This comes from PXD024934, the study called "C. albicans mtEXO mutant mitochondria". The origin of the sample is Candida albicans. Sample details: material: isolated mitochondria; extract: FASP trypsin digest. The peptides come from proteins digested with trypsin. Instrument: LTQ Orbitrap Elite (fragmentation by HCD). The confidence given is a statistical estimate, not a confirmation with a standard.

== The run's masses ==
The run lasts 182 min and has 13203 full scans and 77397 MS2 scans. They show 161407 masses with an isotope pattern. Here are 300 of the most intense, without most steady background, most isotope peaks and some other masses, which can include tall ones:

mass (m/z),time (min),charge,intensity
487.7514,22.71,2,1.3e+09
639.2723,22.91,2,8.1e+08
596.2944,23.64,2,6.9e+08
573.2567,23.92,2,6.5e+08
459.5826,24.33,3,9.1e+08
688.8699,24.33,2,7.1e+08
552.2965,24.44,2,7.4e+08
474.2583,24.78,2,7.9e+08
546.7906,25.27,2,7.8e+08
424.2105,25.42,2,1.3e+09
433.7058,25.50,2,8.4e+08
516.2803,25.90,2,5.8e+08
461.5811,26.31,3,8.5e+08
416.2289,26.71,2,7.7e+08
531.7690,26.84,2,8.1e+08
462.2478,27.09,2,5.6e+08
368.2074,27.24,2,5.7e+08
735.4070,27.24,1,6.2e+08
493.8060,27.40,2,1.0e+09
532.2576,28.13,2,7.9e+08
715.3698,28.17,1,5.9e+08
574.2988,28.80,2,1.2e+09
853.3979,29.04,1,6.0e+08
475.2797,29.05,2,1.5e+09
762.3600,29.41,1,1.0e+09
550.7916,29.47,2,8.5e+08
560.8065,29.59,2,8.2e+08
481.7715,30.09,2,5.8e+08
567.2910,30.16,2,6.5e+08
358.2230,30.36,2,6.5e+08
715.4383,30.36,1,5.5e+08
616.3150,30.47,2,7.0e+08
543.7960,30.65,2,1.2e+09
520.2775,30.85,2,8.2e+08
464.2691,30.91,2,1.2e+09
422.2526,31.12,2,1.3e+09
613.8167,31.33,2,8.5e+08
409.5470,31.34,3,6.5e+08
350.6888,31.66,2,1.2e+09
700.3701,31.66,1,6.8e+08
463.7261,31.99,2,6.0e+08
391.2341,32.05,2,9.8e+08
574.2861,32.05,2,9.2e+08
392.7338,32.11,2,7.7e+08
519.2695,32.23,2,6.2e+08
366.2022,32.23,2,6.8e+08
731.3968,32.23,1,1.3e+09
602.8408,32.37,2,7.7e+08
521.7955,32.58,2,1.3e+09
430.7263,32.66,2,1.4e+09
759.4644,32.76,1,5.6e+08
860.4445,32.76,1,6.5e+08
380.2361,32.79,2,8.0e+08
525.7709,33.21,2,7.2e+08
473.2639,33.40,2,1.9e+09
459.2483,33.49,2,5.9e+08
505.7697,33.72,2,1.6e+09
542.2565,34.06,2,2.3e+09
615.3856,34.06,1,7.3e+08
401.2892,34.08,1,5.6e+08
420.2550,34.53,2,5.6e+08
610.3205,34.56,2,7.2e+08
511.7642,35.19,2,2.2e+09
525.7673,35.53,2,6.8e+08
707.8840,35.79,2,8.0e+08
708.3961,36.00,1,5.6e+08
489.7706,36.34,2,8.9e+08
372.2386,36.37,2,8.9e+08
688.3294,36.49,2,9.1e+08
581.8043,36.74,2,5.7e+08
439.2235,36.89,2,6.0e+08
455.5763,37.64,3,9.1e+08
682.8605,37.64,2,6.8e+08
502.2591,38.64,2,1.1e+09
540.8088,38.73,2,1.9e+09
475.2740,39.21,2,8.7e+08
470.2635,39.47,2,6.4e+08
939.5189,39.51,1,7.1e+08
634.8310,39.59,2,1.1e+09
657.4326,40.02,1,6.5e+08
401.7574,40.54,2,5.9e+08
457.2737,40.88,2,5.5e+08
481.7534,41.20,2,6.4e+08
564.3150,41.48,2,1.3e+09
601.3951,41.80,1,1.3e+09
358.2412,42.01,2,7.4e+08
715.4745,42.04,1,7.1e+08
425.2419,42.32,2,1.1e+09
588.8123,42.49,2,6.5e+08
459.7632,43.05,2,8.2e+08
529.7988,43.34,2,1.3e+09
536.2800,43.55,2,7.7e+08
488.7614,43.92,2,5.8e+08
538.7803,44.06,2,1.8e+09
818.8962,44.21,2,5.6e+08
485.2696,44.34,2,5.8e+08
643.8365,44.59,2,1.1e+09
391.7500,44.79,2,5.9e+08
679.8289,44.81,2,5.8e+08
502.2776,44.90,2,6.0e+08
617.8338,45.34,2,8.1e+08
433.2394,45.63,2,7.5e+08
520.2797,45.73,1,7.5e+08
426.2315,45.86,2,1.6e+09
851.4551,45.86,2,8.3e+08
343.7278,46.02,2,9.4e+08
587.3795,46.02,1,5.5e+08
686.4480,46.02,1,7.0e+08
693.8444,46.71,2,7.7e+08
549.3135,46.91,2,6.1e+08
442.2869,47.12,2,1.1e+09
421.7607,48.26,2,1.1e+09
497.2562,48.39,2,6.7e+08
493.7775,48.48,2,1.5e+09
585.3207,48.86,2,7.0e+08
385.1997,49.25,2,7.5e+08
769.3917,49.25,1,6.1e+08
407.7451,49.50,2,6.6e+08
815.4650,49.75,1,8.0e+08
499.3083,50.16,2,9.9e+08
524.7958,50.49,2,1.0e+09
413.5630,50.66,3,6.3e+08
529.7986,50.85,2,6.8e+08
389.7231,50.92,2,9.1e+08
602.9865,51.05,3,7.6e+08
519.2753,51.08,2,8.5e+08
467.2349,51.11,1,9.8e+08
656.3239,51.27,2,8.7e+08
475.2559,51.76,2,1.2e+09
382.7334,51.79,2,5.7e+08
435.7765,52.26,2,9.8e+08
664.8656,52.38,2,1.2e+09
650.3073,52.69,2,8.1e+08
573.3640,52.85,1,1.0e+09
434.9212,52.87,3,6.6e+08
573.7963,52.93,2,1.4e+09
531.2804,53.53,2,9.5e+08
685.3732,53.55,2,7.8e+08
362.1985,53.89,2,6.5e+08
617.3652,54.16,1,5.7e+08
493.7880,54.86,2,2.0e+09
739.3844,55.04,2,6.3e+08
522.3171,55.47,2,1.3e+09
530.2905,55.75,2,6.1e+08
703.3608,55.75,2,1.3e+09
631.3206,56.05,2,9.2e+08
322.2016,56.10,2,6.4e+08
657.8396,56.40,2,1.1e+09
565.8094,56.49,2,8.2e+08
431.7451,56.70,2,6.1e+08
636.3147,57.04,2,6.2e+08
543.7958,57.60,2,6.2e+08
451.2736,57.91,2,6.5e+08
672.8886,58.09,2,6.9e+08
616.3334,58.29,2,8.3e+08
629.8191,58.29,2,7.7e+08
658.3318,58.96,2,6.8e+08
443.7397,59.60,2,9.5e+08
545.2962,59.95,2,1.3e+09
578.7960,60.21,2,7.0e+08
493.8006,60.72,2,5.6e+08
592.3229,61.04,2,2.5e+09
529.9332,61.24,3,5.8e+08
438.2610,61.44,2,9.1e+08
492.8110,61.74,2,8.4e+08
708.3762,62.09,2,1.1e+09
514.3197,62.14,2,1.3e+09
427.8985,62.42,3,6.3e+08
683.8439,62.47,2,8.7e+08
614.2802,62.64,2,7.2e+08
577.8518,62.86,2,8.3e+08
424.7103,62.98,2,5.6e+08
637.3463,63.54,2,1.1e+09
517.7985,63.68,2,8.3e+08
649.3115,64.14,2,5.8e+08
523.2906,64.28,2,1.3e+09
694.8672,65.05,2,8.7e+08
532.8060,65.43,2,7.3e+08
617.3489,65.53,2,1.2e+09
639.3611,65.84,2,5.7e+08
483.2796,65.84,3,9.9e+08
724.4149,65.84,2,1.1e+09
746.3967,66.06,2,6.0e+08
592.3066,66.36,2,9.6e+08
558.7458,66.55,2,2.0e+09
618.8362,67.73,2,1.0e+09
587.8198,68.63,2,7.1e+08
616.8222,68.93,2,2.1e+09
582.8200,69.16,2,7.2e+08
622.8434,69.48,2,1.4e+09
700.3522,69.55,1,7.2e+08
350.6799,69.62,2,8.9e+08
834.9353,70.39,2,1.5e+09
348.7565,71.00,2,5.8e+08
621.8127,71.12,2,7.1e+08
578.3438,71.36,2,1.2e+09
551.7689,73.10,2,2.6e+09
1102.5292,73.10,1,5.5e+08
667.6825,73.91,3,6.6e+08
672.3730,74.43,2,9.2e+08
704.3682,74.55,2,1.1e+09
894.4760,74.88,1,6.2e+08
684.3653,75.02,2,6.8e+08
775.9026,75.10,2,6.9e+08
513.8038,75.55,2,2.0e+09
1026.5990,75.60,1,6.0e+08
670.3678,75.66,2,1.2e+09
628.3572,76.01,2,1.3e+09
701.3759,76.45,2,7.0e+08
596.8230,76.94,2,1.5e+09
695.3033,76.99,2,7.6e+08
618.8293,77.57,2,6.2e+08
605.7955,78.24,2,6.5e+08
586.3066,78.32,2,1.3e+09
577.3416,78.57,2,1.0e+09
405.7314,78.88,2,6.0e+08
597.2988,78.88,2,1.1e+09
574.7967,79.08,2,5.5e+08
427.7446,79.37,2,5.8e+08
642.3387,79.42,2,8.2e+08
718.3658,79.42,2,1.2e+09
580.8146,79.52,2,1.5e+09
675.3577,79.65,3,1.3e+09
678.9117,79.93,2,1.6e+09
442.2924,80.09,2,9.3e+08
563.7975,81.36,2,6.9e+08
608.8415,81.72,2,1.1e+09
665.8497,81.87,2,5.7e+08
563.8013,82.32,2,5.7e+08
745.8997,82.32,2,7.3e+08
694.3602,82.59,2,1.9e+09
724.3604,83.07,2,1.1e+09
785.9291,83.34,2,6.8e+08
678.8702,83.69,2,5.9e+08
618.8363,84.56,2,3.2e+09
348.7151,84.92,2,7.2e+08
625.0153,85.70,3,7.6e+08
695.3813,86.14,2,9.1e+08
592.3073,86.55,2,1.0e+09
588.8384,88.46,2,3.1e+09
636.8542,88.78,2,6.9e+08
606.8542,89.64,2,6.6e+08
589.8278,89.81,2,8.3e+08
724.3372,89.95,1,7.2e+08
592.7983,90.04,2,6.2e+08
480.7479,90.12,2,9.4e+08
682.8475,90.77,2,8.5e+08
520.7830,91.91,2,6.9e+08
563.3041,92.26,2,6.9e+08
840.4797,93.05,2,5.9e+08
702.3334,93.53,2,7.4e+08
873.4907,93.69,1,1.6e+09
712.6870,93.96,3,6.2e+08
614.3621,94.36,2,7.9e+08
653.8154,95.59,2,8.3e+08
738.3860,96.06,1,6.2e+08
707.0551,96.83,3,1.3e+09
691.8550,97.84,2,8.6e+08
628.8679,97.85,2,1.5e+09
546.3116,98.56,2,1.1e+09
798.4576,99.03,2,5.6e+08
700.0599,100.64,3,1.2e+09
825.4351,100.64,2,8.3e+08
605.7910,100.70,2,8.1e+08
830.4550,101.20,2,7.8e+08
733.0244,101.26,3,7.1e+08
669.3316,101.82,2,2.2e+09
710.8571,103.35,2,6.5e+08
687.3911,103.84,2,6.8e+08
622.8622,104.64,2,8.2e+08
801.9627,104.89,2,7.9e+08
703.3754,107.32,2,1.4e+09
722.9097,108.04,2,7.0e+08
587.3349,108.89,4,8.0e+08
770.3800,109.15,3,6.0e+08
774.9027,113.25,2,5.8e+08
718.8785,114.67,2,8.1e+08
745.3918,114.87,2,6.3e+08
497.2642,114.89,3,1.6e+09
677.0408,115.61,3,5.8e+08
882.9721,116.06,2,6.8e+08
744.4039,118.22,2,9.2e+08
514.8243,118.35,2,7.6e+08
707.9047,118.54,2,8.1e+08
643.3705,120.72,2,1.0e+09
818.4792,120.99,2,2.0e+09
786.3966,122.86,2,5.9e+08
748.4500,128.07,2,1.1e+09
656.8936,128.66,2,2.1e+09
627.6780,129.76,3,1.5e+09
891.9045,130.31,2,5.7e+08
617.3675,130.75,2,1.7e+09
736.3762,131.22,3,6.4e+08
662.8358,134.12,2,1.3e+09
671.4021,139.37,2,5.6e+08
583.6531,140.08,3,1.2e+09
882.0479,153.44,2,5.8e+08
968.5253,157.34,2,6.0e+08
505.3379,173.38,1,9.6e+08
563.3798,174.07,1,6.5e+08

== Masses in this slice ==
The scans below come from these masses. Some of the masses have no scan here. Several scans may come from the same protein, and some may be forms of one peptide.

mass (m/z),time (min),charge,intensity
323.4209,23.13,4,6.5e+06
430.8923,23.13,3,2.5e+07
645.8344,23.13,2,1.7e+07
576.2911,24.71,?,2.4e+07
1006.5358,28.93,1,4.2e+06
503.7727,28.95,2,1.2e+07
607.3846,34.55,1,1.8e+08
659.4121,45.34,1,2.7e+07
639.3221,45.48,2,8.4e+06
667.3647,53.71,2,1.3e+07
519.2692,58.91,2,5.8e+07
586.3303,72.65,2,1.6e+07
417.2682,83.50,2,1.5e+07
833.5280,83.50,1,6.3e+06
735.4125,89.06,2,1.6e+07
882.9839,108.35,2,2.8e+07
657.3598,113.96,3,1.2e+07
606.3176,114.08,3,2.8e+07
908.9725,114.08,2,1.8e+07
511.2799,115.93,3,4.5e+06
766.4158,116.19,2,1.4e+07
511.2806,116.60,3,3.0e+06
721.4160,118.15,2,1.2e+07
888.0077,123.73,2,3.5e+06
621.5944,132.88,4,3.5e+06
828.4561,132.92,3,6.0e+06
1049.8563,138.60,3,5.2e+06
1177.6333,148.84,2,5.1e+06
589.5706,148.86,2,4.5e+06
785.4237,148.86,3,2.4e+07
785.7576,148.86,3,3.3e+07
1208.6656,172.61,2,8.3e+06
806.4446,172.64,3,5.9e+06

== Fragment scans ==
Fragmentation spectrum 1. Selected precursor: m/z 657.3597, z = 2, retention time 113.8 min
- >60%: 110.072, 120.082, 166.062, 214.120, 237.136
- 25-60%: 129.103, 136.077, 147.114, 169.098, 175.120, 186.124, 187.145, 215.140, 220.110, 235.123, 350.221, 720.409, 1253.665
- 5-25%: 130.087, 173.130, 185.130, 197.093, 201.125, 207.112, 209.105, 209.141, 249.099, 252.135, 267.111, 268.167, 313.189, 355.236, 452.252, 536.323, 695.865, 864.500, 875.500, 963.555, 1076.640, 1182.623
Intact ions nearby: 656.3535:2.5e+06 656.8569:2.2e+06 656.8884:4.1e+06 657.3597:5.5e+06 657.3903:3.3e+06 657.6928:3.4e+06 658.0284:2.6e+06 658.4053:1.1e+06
ID: FTTELSLFPTR as its M+2 isotope
Probability correct: 0.30
Not ruled out: LFHEAVIDEIK - 0.05
More than one peptide fits the precursor and some of the fragments.
Source protein: Derlin (CAALFM_C502390CA, A0A1D8PNE9), if the peptide is right
Marked peaks (top candidate): 175.120 y1, 720.409 y6, 120.082 immonium F

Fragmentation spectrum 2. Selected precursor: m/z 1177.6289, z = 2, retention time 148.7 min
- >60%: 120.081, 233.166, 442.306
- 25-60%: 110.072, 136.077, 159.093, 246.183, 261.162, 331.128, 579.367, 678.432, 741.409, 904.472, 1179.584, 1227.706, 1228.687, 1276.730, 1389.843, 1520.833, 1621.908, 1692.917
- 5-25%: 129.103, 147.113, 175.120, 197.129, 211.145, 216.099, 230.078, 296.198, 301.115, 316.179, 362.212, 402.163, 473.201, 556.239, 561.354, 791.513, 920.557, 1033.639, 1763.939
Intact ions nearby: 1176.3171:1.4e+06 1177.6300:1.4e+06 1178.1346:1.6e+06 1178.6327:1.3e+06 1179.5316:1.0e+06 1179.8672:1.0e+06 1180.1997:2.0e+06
ID: FITNDAATMLNELEIVHPVVK
Probability correct: 0.99
Source protein: CCT-theta (CCT8, Q5AB74)
Marked peaks: 147.113 y1, 246.183 y2, 442.306 y4, 579.367 y5, 678.432 y6, 791.513 y7, 920.557 y8, 1033.639 y9, 1276.730 y11, 1520.833 y13, 1621.908 y14, 1692.917 y15, 1763.939 y16, 261.162 b2, 362.212 b3, 129.103 y1-18, 233.166 a2, 197.129 internal PV, 216.099 internal TN, 230.078 internal ND, 296.198 internal PVV, 301.115 internal NDA, 331.128 internal TND, 402.163 internal TNDA, 110.072 immonium H, 120.081 immonium F

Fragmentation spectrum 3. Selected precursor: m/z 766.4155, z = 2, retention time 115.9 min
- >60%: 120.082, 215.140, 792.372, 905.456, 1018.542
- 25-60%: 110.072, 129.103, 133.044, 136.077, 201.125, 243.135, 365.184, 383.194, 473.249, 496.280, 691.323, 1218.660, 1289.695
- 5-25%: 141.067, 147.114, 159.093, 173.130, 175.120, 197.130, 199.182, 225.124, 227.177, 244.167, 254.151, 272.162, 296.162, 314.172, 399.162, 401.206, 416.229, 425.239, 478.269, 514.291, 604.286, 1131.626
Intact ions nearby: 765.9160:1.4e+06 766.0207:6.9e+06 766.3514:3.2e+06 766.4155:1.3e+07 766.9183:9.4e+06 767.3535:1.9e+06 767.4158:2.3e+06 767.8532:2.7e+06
ID: EIASILLTSMGPSGR
Probability correct: 0.99
Source protein: CCT-theta (CCT8, Q5AB74)
Marked peaks: 175.120 y1, 416.229 y4, 473.249 y5, 604.286 y6, 691.323 y7, 792.372 y8, 905.456 y9, 1018.542 y10, 1131.626 y11, 1218.660 y12, 1289.695 y13, 243.135 b2, 314.172 b3, 401.206 b4, 514.291 b5, 225.124 b2-18, 296.162 b3-18, 383.194 b4-18, 496.280 b5-18, 215.140 a2, 173.130 internal SI-28, 199.182 internal IL-28, 201.125 internal SI, 227.177 internal IL, 254.151 internal IAS-18, 272.162 internal IAS

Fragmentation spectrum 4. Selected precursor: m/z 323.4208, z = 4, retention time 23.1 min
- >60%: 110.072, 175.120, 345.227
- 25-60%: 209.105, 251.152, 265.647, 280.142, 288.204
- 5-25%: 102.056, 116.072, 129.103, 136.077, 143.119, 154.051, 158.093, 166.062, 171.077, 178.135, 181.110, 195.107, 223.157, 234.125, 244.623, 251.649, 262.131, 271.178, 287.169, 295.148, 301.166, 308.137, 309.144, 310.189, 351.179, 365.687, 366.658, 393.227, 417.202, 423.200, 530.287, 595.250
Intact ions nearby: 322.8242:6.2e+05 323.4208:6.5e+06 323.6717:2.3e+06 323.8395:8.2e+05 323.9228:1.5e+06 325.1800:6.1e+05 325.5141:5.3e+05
ID: LHAAHAEDTGLR
Probability correct: 0.99
Source protein: CCT-theta (CCT8, Q5AB74)
Marked peaks: 175.120 y1, 288.204 y2, 345.227 y3, 295.148 y11^4, 251.152 b2, 393.227 b4, 530.287 b5, 265.647 b5^2, 301.166 b6^2, 365.687 b7^2, 423.200 b8^2, 158.093 y1-17, 271.178 y2-17, 223.157 a2, 181.110 internal HA-28, 209.105 internal HA, 280.142 internal HAA, 351.179 internal AAHA, 417.202 internal HAAH, 102.056 immonium E, 110.072 immonium H

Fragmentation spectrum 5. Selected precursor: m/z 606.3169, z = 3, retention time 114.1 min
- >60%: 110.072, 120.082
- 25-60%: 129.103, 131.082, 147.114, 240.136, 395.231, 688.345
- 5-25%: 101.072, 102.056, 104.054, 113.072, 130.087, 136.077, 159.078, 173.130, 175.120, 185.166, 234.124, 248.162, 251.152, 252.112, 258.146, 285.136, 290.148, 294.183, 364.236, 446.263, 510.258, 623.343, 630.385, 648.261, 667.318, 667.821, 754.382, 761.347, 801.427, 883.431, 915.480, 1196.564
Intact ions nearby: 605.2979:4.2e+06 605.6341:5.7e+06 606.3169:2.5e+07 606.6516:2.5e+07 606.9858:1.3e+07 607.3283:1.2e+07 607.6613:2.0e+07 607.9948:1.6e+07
ID: GTVLLHNAQEMLDFTK
Probability correct: 0.99
Source protein: CCT-theta (CCT8, Q5AB74)
Marked peaks: 147.114 y1, 248.162 y2, 395.231 y3, 510.258 y4, 623.343 y5, 754.382 y6, 883.431 y7, 1196.564 y10, 667.318 y11^2, 159.078 b2, 258.146 b3, 129.103 y1-18, 130.087 y1-17, 240.136 b3-18, 131.082 a2, 251.152 internal LH, 252.112 internal HN, 364.236 internal LLH, 101.072 immonium Q, 102.056 immonium E, 104.054 immonium M, 110.072 immonium H, 120.082 immonium F, 667.821 y11^2 13C

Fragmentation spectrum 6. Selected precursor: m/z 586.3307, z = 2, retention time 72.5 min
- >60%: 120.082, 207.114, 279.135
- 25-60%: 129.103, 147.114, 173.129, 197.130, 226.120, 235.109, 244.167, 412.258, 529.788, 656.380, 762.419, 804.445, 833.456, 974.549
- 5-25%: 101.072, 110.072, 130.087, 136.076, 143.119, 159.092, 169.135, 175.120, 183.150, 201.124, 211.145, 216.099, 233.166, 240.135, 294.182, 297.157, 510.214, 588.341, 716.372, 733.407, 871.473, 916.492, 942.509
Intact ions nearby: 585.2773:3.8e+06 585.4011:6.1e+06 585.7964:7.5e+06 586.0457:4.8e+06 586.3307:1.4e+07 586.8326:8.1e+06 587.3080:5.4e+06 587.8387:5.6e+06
ID: LPQAPNSGLFK
Probability correct: 0.99
Source protein: CCT-theta (CCT8, Q5AB74)
Marked peaks: 147.114 y1, 294.182 y2, 762.419 y7, 833.456 y8, 529.788 y10^2, 211.145 b2, 129.103 y1-18, 130.087 y1-17, 183.150 a2, 297.157 internal PQA, 101.072 immonium Q, 120.082 immonium F

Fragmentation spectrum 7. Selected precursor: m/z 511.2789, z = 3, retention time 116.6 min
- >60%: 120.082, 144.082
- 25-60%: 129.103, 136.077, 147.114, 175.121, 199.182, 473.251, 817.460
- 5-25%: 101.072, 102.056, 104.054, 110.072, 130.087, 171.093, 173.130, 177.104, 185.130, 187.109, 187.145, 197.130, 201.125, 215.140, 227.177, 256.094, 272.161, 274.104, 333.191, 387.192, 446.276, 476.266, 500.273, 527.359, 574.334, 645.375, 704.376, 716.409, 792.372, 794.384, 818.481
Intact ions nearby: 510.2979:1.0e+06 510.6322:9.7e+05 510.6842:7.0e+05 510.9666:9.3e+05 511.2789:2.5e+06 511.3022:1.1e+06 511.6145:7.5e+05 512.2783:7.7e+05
Same neutral mass as scan 3, in a different charge state. The peaks in common include scan 3's y1, y5 and y8.
ID: EIASILLTSMGPSGR
Probability correct: 0.60
Not ruled out: IASNDTIARDEAKK - 0.10
More than one peptide fits the precursor and some of the fragments.
Source protein: CCT-theta (CCT8, Q5AB74), if the peptide is right
Marked peaks (top candidate): 175.121 y1, 473.251 y5, 792.372 y8, 102.056 a1, 215.140 a2, 104.054 immonium M
Looks chimeric with: ILDSALVTAAQLASR, 3+, precursor 510.30. Ions: 227.177 b2, 333.191 y3, 500.273 b5, 574.334 y5, 716.409 y7

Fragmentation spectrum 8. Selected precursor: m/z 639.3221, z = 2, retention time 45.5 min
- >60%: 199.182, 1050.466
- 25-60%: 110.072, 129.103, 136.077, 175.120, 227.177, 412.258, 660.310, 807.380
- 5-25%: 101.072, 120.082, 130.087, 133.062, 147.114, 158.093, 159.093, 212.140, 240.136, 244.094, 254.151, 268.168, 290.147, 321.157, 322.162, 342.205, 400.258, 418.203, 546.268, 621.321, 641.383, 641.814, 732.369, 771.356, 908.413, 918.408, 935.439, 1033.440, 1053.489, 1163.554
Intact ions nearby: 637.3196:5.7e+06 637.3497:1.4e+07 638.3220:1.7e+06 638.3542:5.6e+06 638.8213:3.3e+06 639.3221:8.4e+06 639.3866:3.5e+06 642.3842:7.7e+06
ID: IIDQFNQQDR as its M+1 isotope
Probability correct: 0.99
Source protein: Derlin (CAALFM_C502390CA, A0A1D8PNE9)
Marked peaks: 175.120 y1, 290.147 y2, 418.203 y3, 546.268 y4, 660.310 y5, 807.380 y6, 935.439 y7, 1050.466 y8, 1163.554 y9, 227.177 b2, 342.205 b3, 158.093 y1-17, 918.408 y7-17, 1033.440 y8-17, 199.182 a2, 244.094 internal DQ, 101.072 immonium Q, 120.082 immonium F

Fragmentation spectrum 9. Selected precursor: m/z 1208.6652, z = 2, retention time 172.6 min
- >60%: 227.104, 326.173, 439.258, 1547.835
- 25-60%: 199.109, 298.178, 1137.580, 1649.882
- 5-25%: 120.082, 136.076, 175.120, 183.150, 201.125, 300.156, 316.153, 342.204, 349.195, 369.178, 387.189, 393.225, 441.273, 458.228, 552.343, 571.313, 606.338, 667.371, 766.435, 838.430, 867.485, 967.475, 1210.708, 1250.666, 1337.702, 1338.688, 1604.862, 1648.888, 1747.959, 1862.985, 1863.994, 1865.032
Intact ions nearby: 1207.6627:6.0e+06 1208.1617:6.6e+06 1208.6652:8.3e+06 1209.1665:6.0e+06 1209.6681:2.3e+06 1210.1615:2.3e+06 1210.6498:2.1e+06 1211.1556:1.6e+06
ID: SAIDLAVDATNTILSIDQIIMAK
Probability correct: 0.60
Source protein: CCT-theta (CCT8, Q5AB74), if the peptide is right
Marked peaks: 349.195 y3, 387.189 b4, 571.313 b6, 201.125 y2-17, 369.178 b4-18, 838.430 b9-18

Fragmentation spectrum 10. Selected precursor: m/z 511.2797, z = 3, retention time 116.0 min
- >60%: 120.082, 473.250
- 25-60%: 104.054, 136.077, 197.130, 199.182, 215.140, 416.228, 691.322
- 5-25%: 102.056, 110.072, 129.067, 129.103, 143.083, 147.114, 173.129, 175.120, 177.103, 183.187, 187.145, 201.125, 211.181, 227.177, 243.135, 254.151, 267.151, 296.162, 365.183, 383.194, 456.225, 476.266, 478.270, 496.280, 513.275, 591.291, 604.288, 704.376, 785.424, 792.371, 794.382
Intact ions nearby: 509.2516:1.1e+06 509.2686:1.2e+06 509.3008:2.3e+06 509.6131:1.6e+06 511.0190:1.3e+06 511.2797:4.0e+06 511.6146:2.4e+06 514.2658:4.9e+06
Same neutral mass as scan 3, in a different charge state and at about the same time. Shared peaks include scan 3's b2, y1, y4, y5, y6, y7 and y8.
ID: EIASILLTSMGPSGR
Probability correct: 0.99
Source protein: CCT-theta (CCT8, Q5AB74)
Marked peaks: 175.120 y1, 416.228 y4, 473.250 y5, 604.288 y6, 691.322 y7, 792.371 y8, 243.135 b2, 456.225 y5-17, 296.162 b3-18, 383.194 b4-18, 496.280 b5-18, 102.056 a1, 215.140 a2, 173.129 internal SI-28, 199.182 internal IL-28, 201.125 internal SI, 227.177 internal IL, 104.054 immonium M

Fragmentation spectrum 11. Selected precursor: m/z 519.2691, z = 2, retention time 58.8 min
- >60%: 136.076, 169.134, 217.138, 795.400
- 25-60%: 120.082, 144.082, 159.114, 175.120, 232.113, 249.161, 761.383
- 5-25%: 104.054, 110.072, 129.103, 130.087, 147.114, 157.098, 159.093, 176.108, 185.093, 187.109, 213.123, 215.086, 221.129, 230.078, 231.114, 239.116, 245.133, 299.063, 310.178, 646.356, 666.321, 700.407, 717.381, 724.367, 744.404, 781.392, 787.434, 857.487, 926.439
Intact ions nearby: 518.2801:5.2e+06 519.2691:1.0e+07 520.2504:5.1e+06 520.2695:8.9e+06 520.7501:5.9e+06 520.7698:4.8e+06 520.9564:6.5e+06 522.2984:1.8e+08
ID: YLDGLTAER
Probability correct: 0.65
Marked peaks: 175.120 y1, 646.356 y6, 761.383 y7, 249.161 a2, 136.076 immonium Y

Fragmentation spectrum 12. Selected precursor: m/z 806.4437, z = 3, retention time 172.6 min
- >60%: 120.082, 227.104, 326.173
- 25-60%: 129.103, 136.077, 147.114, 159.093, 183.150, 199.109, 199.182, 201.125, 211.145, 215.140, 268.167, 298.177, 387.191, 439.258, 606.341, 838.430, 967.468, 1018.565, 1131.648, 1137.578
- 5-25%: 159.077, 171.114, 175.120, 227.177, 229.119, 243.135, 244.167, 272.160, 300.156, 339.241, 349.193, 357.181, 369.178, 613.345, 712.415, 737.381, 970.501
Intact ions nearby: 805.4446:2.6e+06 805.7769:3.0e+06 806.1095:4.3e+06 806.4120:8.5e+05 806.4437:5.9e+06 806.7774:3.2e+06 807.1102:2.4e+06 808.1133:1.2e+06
ID: SAIDLAVDATNTILSIDQIIMAK as its M+1 isotope
Probability correct: 0.90
Source protein: CCT-theta (CCT8, Q5AB74)
Marked peaks: 147.114 y1, 349.193 y3, 1018.565 y9, 1131.648 y10, 159.077 b2, 272.160 b3, 387.191 b4, 129.103 y1-18, 201.125 y2-17, 369.178 b4-18, 838.430 b9-18, 244.167 a3, 300.156 internal AID, 357.181 internal IDQ

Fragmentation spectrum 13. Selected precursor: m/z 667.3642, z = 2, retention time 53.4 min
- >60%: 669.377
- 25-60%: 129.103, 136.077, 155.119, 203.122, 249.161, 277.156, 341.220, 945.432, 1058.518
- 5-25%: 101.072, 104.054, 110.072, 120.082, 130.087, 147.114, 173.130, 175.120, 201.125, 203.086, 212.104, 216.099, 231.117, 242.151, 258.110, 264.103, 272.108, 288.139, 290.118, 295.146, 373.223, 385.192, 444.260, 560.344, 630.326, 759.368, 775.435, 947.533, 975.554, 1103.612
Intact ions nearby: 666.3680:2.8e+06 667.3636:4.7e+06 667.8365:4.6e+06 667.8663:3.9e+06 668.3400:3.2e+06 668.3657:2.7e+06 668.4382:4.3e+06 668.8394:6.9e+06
ID: VMGASLSQSQVVK
Probability correct: 0.99
Source protein: CCT-theta (CCT8, Q5AB74)
Marked peaks: 147.114 y1, 560.344 y5, 775.435 y7, 975.554 y9, 1103.612 y11, 231.117 b2, 288.139 b3, 129.103 y1-18, 130.087 y1-17, 203.122 a2, 216.099 internal GAS, 101.072 immonium Q, 104.054 immonium M

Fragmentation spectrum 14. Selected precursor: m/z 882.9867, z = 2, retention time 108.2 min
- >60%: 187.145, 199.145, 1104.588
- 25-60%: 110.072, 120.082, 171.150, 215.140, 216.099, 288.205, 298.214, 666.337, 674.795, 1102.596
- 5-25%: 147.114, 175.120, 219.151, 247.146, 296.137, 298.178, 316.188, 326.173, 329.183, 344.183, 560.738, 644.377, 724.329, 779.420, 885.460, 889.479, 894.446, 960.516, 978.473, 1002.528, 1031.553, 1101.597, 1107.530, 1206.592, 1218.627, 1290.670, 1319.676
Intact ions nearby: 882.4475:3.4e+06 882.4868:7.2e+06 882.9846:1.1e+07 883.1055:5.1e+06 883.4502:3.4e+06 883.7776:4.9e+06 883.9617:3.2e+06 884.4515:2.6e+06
ID: VVVFTNPIDISTTETK as its M+1 isotope
Probability correct: 0.90
Source protein: CCT-theta (CCT8, Q5AB74)
Marked peaks: 147.114 y1, 666.337 y6, 779.420 y7, 894.446 y8, 1104.588 y10, 1218.627 y11, 1319.676 y12, 199.145 b2, 298.214 b3, 171.150 a2, 326.173 internal PID, 120.082 immonium F

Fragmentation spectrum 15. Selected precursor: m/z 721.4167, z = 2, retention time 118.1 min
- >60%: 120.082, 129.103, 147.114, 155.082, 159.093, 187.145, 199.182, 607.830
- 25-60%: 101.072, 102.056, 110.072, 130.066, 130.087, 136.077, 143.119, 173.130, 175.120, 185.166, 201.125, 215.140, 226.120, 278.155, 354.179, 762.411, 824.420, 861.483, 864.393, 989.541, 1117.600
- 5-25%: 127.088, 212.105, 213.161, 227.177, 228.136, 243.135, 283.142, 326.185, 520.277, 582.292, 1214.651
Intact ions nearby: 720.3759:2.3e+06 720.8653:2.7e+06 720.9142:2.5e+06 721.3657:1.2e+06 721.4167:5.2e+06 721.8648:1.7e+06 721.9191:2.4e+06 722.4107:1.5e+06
ID: LLPGAGAVEIELMK as its M+1 isotope
Probability correct: 0.99
Source protein: CCT-theta (CCT8, Q5AB74)
Marked peaks: 147.114 y1, 278.155 y2, 762.411 y6, 861.483 y7, 989.541 y9, 1117.600 y11, 1214.651 y12, 607.830 y12^2, 227.177 b2, 129.103 y1-18, 130.087 y1-17, 199.182 a2, 226.120 internal PGA, 228.136 internal GAV, 283.142 internal PGAG, 354.179 internal PGAGA, 102.056 immonium E

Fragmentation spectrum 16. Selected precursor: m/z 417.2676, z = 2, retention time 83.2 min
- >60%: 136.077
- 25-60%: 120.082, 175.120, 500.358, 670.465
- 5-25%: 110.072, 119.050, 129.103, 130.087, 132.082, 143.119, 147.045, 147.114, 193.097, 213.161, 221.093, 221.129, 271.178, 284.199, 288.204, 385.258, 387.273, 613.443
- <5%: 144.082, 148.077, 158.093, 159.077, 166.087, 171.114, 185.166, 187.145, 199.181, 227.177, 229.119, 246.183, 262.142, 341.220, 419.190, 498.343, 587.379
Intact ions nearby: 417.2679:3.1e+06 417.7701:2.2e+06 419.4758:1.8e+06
ID: YGILVLR
Probability correct: 0.98
Source protein: CCT-theta (CCT8, Q5AB74)
Marked peaks: 175.120 y1, 288.204 y2, 387.273 y3, 500.358 y4, 613.443 y5, 670.465 y6, 221.093 b2, 158.093 y1-17, 271.178 y2-17, 193.097 a2, 143.119 internal GI-28, 171.114 internal GI, 185.166 internal LV-28, 199.181 internal IL-28, 213.161 internal LV, 227.177 internal IL, 284.199 internal GIL, 136.077 immonium Y

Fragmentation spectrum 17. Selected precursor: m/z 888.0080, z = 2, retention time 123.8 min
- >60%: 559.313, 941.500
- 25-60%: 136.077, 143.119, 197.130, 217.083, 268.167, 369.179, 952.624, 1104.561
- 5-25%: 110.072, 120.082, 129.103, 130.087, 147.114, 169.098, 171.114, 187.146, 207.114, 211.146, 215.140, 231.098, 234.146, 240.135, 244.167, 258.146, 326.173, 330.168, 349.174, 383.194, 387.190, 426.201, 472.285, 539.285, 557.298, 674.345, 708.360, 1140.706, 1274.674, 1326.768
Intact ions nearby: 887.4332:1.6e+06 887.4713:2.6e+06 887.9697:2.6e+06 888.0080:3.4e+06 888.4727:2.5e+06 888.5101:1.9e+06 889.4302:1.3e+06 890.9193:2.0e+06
ID: ITAYGESTPGLLQLAIK
Probability correct: 0.90
Source protein: CCT-theta (CCT8, Q5AB74)
Marked peaks: 147.114 y1, 952.624 y9, 1140.706 y11, 1326.768 y13, 215.140 b2, 129.103 y1-18, 130.087 y1-17, 197.130 b2-18, 268.167 b3-18, 187.146 a2, 136.077 immonium Y

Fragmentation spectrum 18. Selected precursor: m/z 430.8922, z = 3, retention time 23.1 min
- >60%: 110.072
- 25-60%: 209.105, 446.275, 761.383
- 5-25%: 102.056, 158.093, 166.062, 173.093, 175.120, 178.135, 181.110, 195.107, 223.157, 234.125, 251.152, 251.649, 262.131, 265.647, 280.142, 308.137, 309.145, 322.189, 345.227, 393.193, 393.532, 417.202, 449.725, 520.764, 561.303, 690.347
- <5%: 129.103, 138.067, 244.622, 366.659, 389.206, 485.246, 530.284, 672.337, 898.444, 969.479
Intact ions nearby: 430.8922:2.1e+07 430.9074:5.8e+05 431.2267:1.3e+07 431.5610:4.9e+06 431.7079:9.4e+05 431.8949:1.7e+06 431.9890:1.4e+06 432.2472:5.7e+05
The same neutral mass as scan 4, at another charge and at about the same time. Recurring here: that scan's b2, b5, b5^2, y1 and y3.
ID: LHAAHAEDTGLR
Probability correct: 0.99
Source protein: CCT-theta (CCT8, Q5AB74)
Marked peaks: 175.120 y1, 345.227 y3, 446.275 y4, 561.303 y5, 690.347 y6, 761.383 y7, 898.444 y8, 449.725 y8^2, 969.479 y9, 485.246 y9^2, 520.764 y10^2, 251.152 b2, 322.189 b3, 530.284 b5, 265.647 b5^2, 158.093 y1-17, 672.337 y6-18, 223.157 a2, 181.110 internal HA-28, 209.105 internal HA, 280.142 internal HAA, 417.202 internal HAAH, 102.056 immonium E, 110.072 immonium H

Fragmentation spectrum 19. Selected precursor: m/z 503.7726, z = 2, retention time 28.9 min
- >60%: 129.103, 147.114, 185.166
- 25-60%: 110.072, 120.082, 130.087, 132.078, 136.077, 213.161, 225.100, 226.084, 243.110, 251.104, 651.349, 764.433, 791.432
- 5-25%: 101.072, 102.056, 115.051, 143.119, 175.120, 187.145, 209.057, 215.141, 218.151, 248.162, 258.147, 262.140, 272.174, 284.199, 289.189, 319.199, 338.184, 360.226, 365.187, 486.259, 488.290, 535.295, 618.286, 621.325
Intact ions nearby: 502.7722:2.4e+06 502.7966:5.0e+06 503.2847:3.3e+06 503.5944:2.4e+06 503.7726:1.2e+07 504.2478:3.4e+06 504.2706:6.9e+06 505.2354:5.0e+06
ID: NQLYQAAAK
Probability correct: 0.99
Source protein: HIG1 domain-containing protein (CAALFM_C109770WA, Q5APC3)
Marked peaks: 147.114 y1, 218.151 y2, 289.189 y3, 360.226 y4, 488.290 y5, 651.349 y6, 764.433 y7, 243.110 b2, 129.103 y1-18, 130.087 y1-17, 225.100 b2-18, 226.084 b2-17, 338.184 b3-18, 101.072 immonium Q, 136.077 immonium Y

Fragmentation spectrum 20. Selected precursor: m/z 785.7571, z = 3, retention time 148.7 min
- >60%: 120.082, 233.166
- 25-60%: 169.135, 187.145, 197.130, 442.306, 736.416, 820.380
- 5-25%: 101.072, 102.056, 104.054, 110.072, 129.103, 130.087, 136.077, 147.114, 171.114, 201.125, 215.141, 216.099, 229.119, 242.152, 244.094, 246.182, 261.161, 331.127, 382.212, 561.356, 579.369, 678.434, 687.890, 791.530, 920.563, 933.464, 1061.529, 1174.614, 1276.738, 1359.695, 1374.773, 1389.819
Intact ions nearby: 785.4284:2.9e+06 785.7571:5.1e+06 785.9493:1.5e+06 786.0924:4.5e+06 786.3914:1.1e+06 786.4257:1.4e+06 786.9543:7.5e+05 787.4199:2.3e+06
ID: FITNDAATMLNELEIVHPVVK as its M+1 isotope
Probability correct: 0.90
Source protein: CCT-theta (CCT8, Q5AB74)
Marked peaks: 147.114 y1, 246.182 y2, 442.306 y4, 579.369 y5, 678.434 y6, 920.563 y8, 1276.738 y11, 1389.819 y12, 261.161 b2, 129.103 y1-18, 130.087 y1-17, 233.166 a2, 169.135 internal PV-28, 187.145 internal IT-28, 197.130 internal PV, 215.141 internal IT, 216.099 internal TN, 244.094 internal NE, 331.127 internal TND, 102.056 immonium E, 104.054 immonium M, 110.072 immonium H, 120.082 immonium F

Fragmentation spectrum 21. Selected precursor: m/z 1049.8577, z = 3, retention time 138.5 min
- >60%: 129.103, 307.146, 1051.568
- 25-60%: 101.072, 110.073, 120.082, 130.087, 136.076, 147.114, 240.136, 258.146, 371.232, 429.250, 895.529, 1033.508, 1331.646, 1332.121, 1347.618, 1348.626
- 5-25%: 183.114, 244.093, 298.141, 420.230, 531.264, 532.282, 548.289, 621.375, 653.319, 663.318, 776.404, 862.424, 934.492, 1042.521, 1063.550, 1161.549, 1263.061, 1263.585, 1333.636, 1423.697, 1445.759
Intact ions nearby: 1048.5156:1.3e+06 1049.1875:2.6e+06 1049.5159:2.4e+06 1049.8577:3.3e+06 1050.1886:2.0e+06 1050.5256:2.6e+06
ID: GTVLLHNAQEMLDFTKGEEQQLDQLC(cam)K as its M+2 isotope
Probability correct: 0.70
Not ruled out: GTVLLHN(deam)AQEMLDFTKGEEQQLDQLC(cam)K as its M+1 isotope - 0.15
The extra dalton could be deamidation or an isotope peak.
Source protein: CCT-theta (CCT8, Q5AB74)
Marked peaks (top candidate): 147.114 y1, 307.146 y2, 420.230 y3, 548.289 y4, 663.318 y5, 776.404 y6, 1161.549 y9, 1347.618 y11, 862.424 y14^2, 258.146 b3, 371.232 b4, 621.375 b6, 1063.550 b10, 532.282 b10^2, 129.103 y1-18, 130.087 y1-17, 531.264 y4-17, 240.136 b3-18, 244.093 internal DQ, 101.072 immonium Q, 110.073 immonium H, 120.082 immonium F, 1348.626 y11 13C

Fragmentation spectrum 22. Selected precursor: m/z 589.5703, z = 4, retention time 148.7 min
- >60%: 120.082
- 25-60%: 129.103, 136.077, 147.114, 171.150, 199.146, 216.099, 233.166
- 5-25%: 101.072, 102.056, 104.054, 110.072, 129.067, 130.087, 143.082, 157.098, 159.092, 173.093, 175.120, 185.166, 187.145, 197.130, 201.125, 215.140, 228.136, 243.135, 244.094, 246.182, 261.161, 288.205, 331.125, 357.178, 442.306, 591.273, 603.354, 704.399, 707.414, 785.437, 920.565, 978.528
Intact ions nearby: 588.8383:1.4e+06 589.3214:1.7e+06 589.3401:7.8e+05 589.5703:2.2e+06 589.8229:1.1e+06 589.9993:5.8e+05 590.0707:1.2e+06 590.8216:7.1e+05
ID: FITNDAATMLNELEIVHPVVK as its M+1 isotope
Probability correct: 0.90
Source protein: CCT-theta (CCT8, Q5AB74)
Marked peaks: 147.114 y1, 246.182 y2, 442.306 y4, 920.565 y8, 261.161 b2, 591.273 b5, 129.103 y1-18, 130.087 y1-17, 233.166 a2, 331.125 internal TND, 357.178 internal LNE, 102.056 immonium E, 104.054 immonium M, 110.072 immonium H, 120.082 immonium F

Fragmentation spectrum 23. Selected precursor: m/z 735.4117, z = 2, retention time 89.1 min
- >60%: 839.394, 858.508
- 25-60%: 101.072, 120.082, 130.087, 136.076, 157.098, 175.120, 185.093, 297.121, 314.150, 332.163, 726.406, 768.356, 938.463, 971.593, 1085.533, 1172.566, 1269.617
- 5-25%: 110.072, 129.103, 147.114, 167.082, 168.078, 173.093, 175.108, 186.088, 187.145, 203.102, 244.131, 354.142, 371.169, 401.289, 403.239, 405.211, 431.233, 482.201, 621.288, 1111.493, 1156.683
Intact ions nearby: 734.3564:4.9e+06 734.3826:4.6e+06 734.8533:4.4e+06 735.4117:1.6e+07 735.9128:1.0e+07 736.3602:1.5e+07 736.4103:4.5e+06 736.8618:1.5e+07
ID: QGQGQISQLELLR
Probability correct: 0.99
Source protein: Derlin (CAALFM_C502390CA, A0A1D8PNE9)
Marked peaks: 175.120 y1, 401.289 y3, 858.508 y7, 971.593 y8, 1156.683 y10, 186.088 b2, 314.150 b3, 371.169 b4, 168.078 b2-18, 297.121 b3-17, 354.142 b4-17, 482.201 b5-17, 101.072 a1, 726.406 precursor-18^2

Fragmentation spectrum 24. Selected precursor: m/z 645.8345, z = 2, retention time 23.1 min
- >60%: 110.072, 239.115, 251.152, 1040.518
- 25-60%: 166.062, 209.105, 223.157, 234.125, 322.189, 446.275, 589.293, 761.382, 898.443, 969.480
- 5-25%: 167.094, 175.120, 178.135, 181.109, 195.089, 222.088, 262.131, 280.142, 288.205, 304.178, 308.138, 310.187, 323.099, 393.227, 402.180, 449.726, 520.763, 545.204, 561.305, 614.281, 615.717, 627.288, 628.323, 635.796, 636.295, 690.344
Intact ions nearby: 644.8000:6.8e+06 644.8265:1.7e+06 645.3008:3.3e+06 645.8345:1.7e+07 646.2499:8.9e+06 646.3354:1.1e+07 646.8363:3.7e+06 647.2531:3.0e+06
The same neutral mass as scan 18, in a different charge state and at about the same time. Recurring here: scan 18's y4, y5, y6, y7, y8, y8^2, y9 and y10^2.
ID: LHAAHAEDTGLR
Probability correct: 0.99
Source protein: CCT-theta (CCT8, Q5AB74)
Marked peaks: 175.120 y1, 288.205 y2, 446.275 y4, 561.305 y5, 690.344 y6, 761.382 y7, 898.443 y8, 449.726 y8^2, 969.480 y9, 1040.518 y10, 520.763 y10^2, 589.293 y11^2, 251.152 b2, 322.189 b3, 393.227 b4, 304.178 b3-18, 223.157 a2, 181.109 internal HA-28, 209.105 internal HA, 280.142 internal HAA, 110.072 immonium H

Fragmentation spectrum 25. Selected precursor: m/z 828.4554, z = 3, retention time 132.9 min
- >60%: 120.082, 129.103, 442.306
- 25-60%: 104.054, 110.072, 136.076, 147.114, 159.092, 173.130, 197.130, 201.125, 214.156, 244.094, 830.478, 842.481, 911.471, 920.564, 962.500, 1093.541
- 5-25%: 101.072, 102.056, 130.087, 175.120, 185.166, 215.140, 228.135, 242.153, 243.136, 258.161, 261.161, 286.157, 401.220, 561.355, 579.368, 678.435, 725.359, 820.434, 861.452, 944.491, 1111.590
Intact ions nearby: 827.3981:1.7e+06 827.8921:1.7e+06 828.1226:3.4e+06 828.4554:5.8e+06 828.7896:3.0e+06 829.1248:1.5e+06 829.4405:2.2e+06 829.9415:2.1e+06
ID: KFITNDAATMLNELEIVHPVVK as its M+1 isotope
Probability correct: 0.90
Source protein: CCT-theta (CCT8, Q5AB74)
Marked peaks: 147.114 y1, 173.130 y3^2, 442.306 y4, 579.368 y5, 678.435 y6, 920.564 y8, 861.452 b8, 962.500 b9, 1093.541 b10, 725.359 b13^2, 129.103 y1-18, 130.087 y1-17, 258.161 b2-18, 944.491 b9-18, 197.130 internal PV, 215.140 internal IT, 228.135 internal LN, 243.136 internal EL, 244.094 internal NE, 261.161 internal FI, 102.056 immonium E, 104.054 immonium M, 110.072 immonium H, 120.082 immonium F

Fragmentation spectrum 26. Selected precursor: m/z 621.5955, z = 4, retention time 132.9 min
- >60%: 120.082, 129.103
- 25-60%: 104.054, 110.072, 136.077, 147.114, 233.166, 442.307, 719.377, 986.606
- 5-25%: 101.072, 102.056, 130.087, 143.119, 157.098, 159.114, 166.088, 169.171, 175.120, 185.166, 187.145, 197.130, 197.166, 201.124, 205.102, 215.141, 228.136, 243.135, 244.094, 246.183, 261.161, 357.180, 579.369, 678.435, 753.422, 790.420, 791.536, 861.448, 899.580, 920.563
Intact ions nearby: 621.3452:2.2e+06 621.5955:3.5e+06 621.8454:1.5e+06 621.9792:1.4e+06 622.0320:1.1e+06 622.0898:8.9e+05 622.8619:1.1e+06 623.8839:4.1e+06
ID: KFITNDAATMLNELEIVHPVVK as its M+1 isotope
Probability correct: 0.90
Source protein: CCT-theta (CCT8, Q5AB74)
Marked peaks: 147.114 y1, 246.183 y2, 442.307 y4, 579.369 y5, 678.435 y6, 920.563 y8, 719.377 b6, 790.420 b7, 861.448 b8, 129.103 y1-18, 130.087 y1-17, 357.180 internal LNE, 102.056 immonium E, 104.054 immonium M, 110.072 immonium H, 120.082 immonium F

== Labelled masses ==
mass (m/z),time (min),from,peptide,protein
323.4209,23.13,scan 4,LHAAHAEDTGLR,CCT8
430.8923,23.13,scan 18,LHAAHAEDTGLR,CCT8
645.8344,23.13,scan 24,LHAAHAEDTGLR,CCT8
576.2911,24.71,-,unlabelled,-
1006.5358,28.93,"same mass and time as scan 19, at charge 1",NQLYQAAAK,HIG1 domain-containing protein (Q5APC3)
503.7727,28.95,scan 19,NQLYQAAAK,HIG1 domain-containing protein (Q5APC3)
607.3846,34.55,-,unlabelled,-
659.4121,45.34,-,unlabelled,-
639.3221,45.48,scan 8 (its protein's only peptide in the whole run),IIDQFNQQDR as its M+1 isotope,Derlin (A0A1D8PNE9) (rests on one peptide)
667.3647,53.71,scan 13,VMGASLSQSQVVK,CCT8
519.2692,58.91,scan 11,YLDGLTAER (uncertain),-
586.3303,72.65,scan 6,LPQAPNSGLFK,CCT8
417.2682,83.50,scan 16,YGILVLR,CCT8
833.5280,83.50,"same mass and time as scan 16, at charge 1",YGILVLR,CCT8
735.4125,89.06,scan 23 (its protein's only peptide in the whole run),QGQGQISQLELLR,Derlin (A0A1D8PNE9) (rests on one peptide)
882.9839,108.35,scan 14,VVVFTNPIDISTTETK as its M+1 isotope,CCT8
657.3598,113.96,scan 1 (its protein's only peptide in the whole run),FTTELSLFPTR as its M+2 isotope (only a guess),"Derlin (A0A1D8PNE9), if the peptide is right (rests on one peptide)"
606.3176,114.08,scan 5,GTVLLHNAQEMLDFTK,CCT8
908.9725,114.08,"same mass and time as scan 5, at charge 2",GTVLLHNAQEMLDFTK,CCT8
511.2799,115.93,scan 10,EIASILLTSMGPSGR,CCT8
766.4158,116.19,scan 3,EIASILLTSMGPSGR,CCT8
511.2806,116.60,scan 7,EIASILLTSMGPSGR (uncertain),"CCT8, if the peptide is right"
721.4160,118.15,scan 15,LLPGAGAVEIELMK as its M+1 isotope,CCT8
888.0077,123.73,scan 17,ITAYGESTPGLLQLAIK,CCT8
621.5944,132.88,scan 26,KFITNDAATMLNELEIVHPVVK as its M+1 isotope,CCT8
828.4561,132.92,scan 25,KFITNDAATMLNELEIVHPVVK as its M+1 isotope,CCT8
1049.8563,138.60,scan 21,GTVLLHNAQEMLDFTKGEEQQLDQLC(cam)K as its M+2 isotope (uncertain),CCT8
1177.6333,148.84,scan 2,FITNDAATMLNELEIVHPVVK,CCT8
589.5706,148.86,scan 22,FITNDAATMLNELEIVHPVVK as its M+1 isotope,CCT8
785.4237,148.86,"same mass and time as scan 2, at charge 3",FITNDAATMLNELEIVHPVVK,CCT8
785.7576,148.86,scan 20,FITNDAATMLNELEIVHPVVK as its M+1 isotope,CCT8
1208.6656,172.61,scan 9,SAIDLAVDATNTILSIDQIIMAK (uncertain),"CCT8, if the peptide is right"
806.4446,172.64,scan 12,SAIDLAVDATNTILSIDQIIMAK as its M+1 isotope,CCT8

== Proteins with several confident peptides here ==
- Scans 2, 3, 4, 5, 6, 10, 12, 13, 14, 15, 16, 17, 18, 20, 21, 22, 24, 25 and 26: 13 peptides of CCT-theta (CCT8, Q5AB74). These scans cover residues 5-15, 37-51, 62-83, 203-215, 235-277, 304-310, 404-417, 419-435, 463-474 and 498-520 of its 540 residues. Scans 7 and 9 may belong here too.
- Scans 8 and 23: 2 peptides of Derlin (CAALFM_C502390CA, A0A1D8PNE9). These scans cover residues 94-103 and 122-134 of its 315 residues. Scan 1 may belong here too.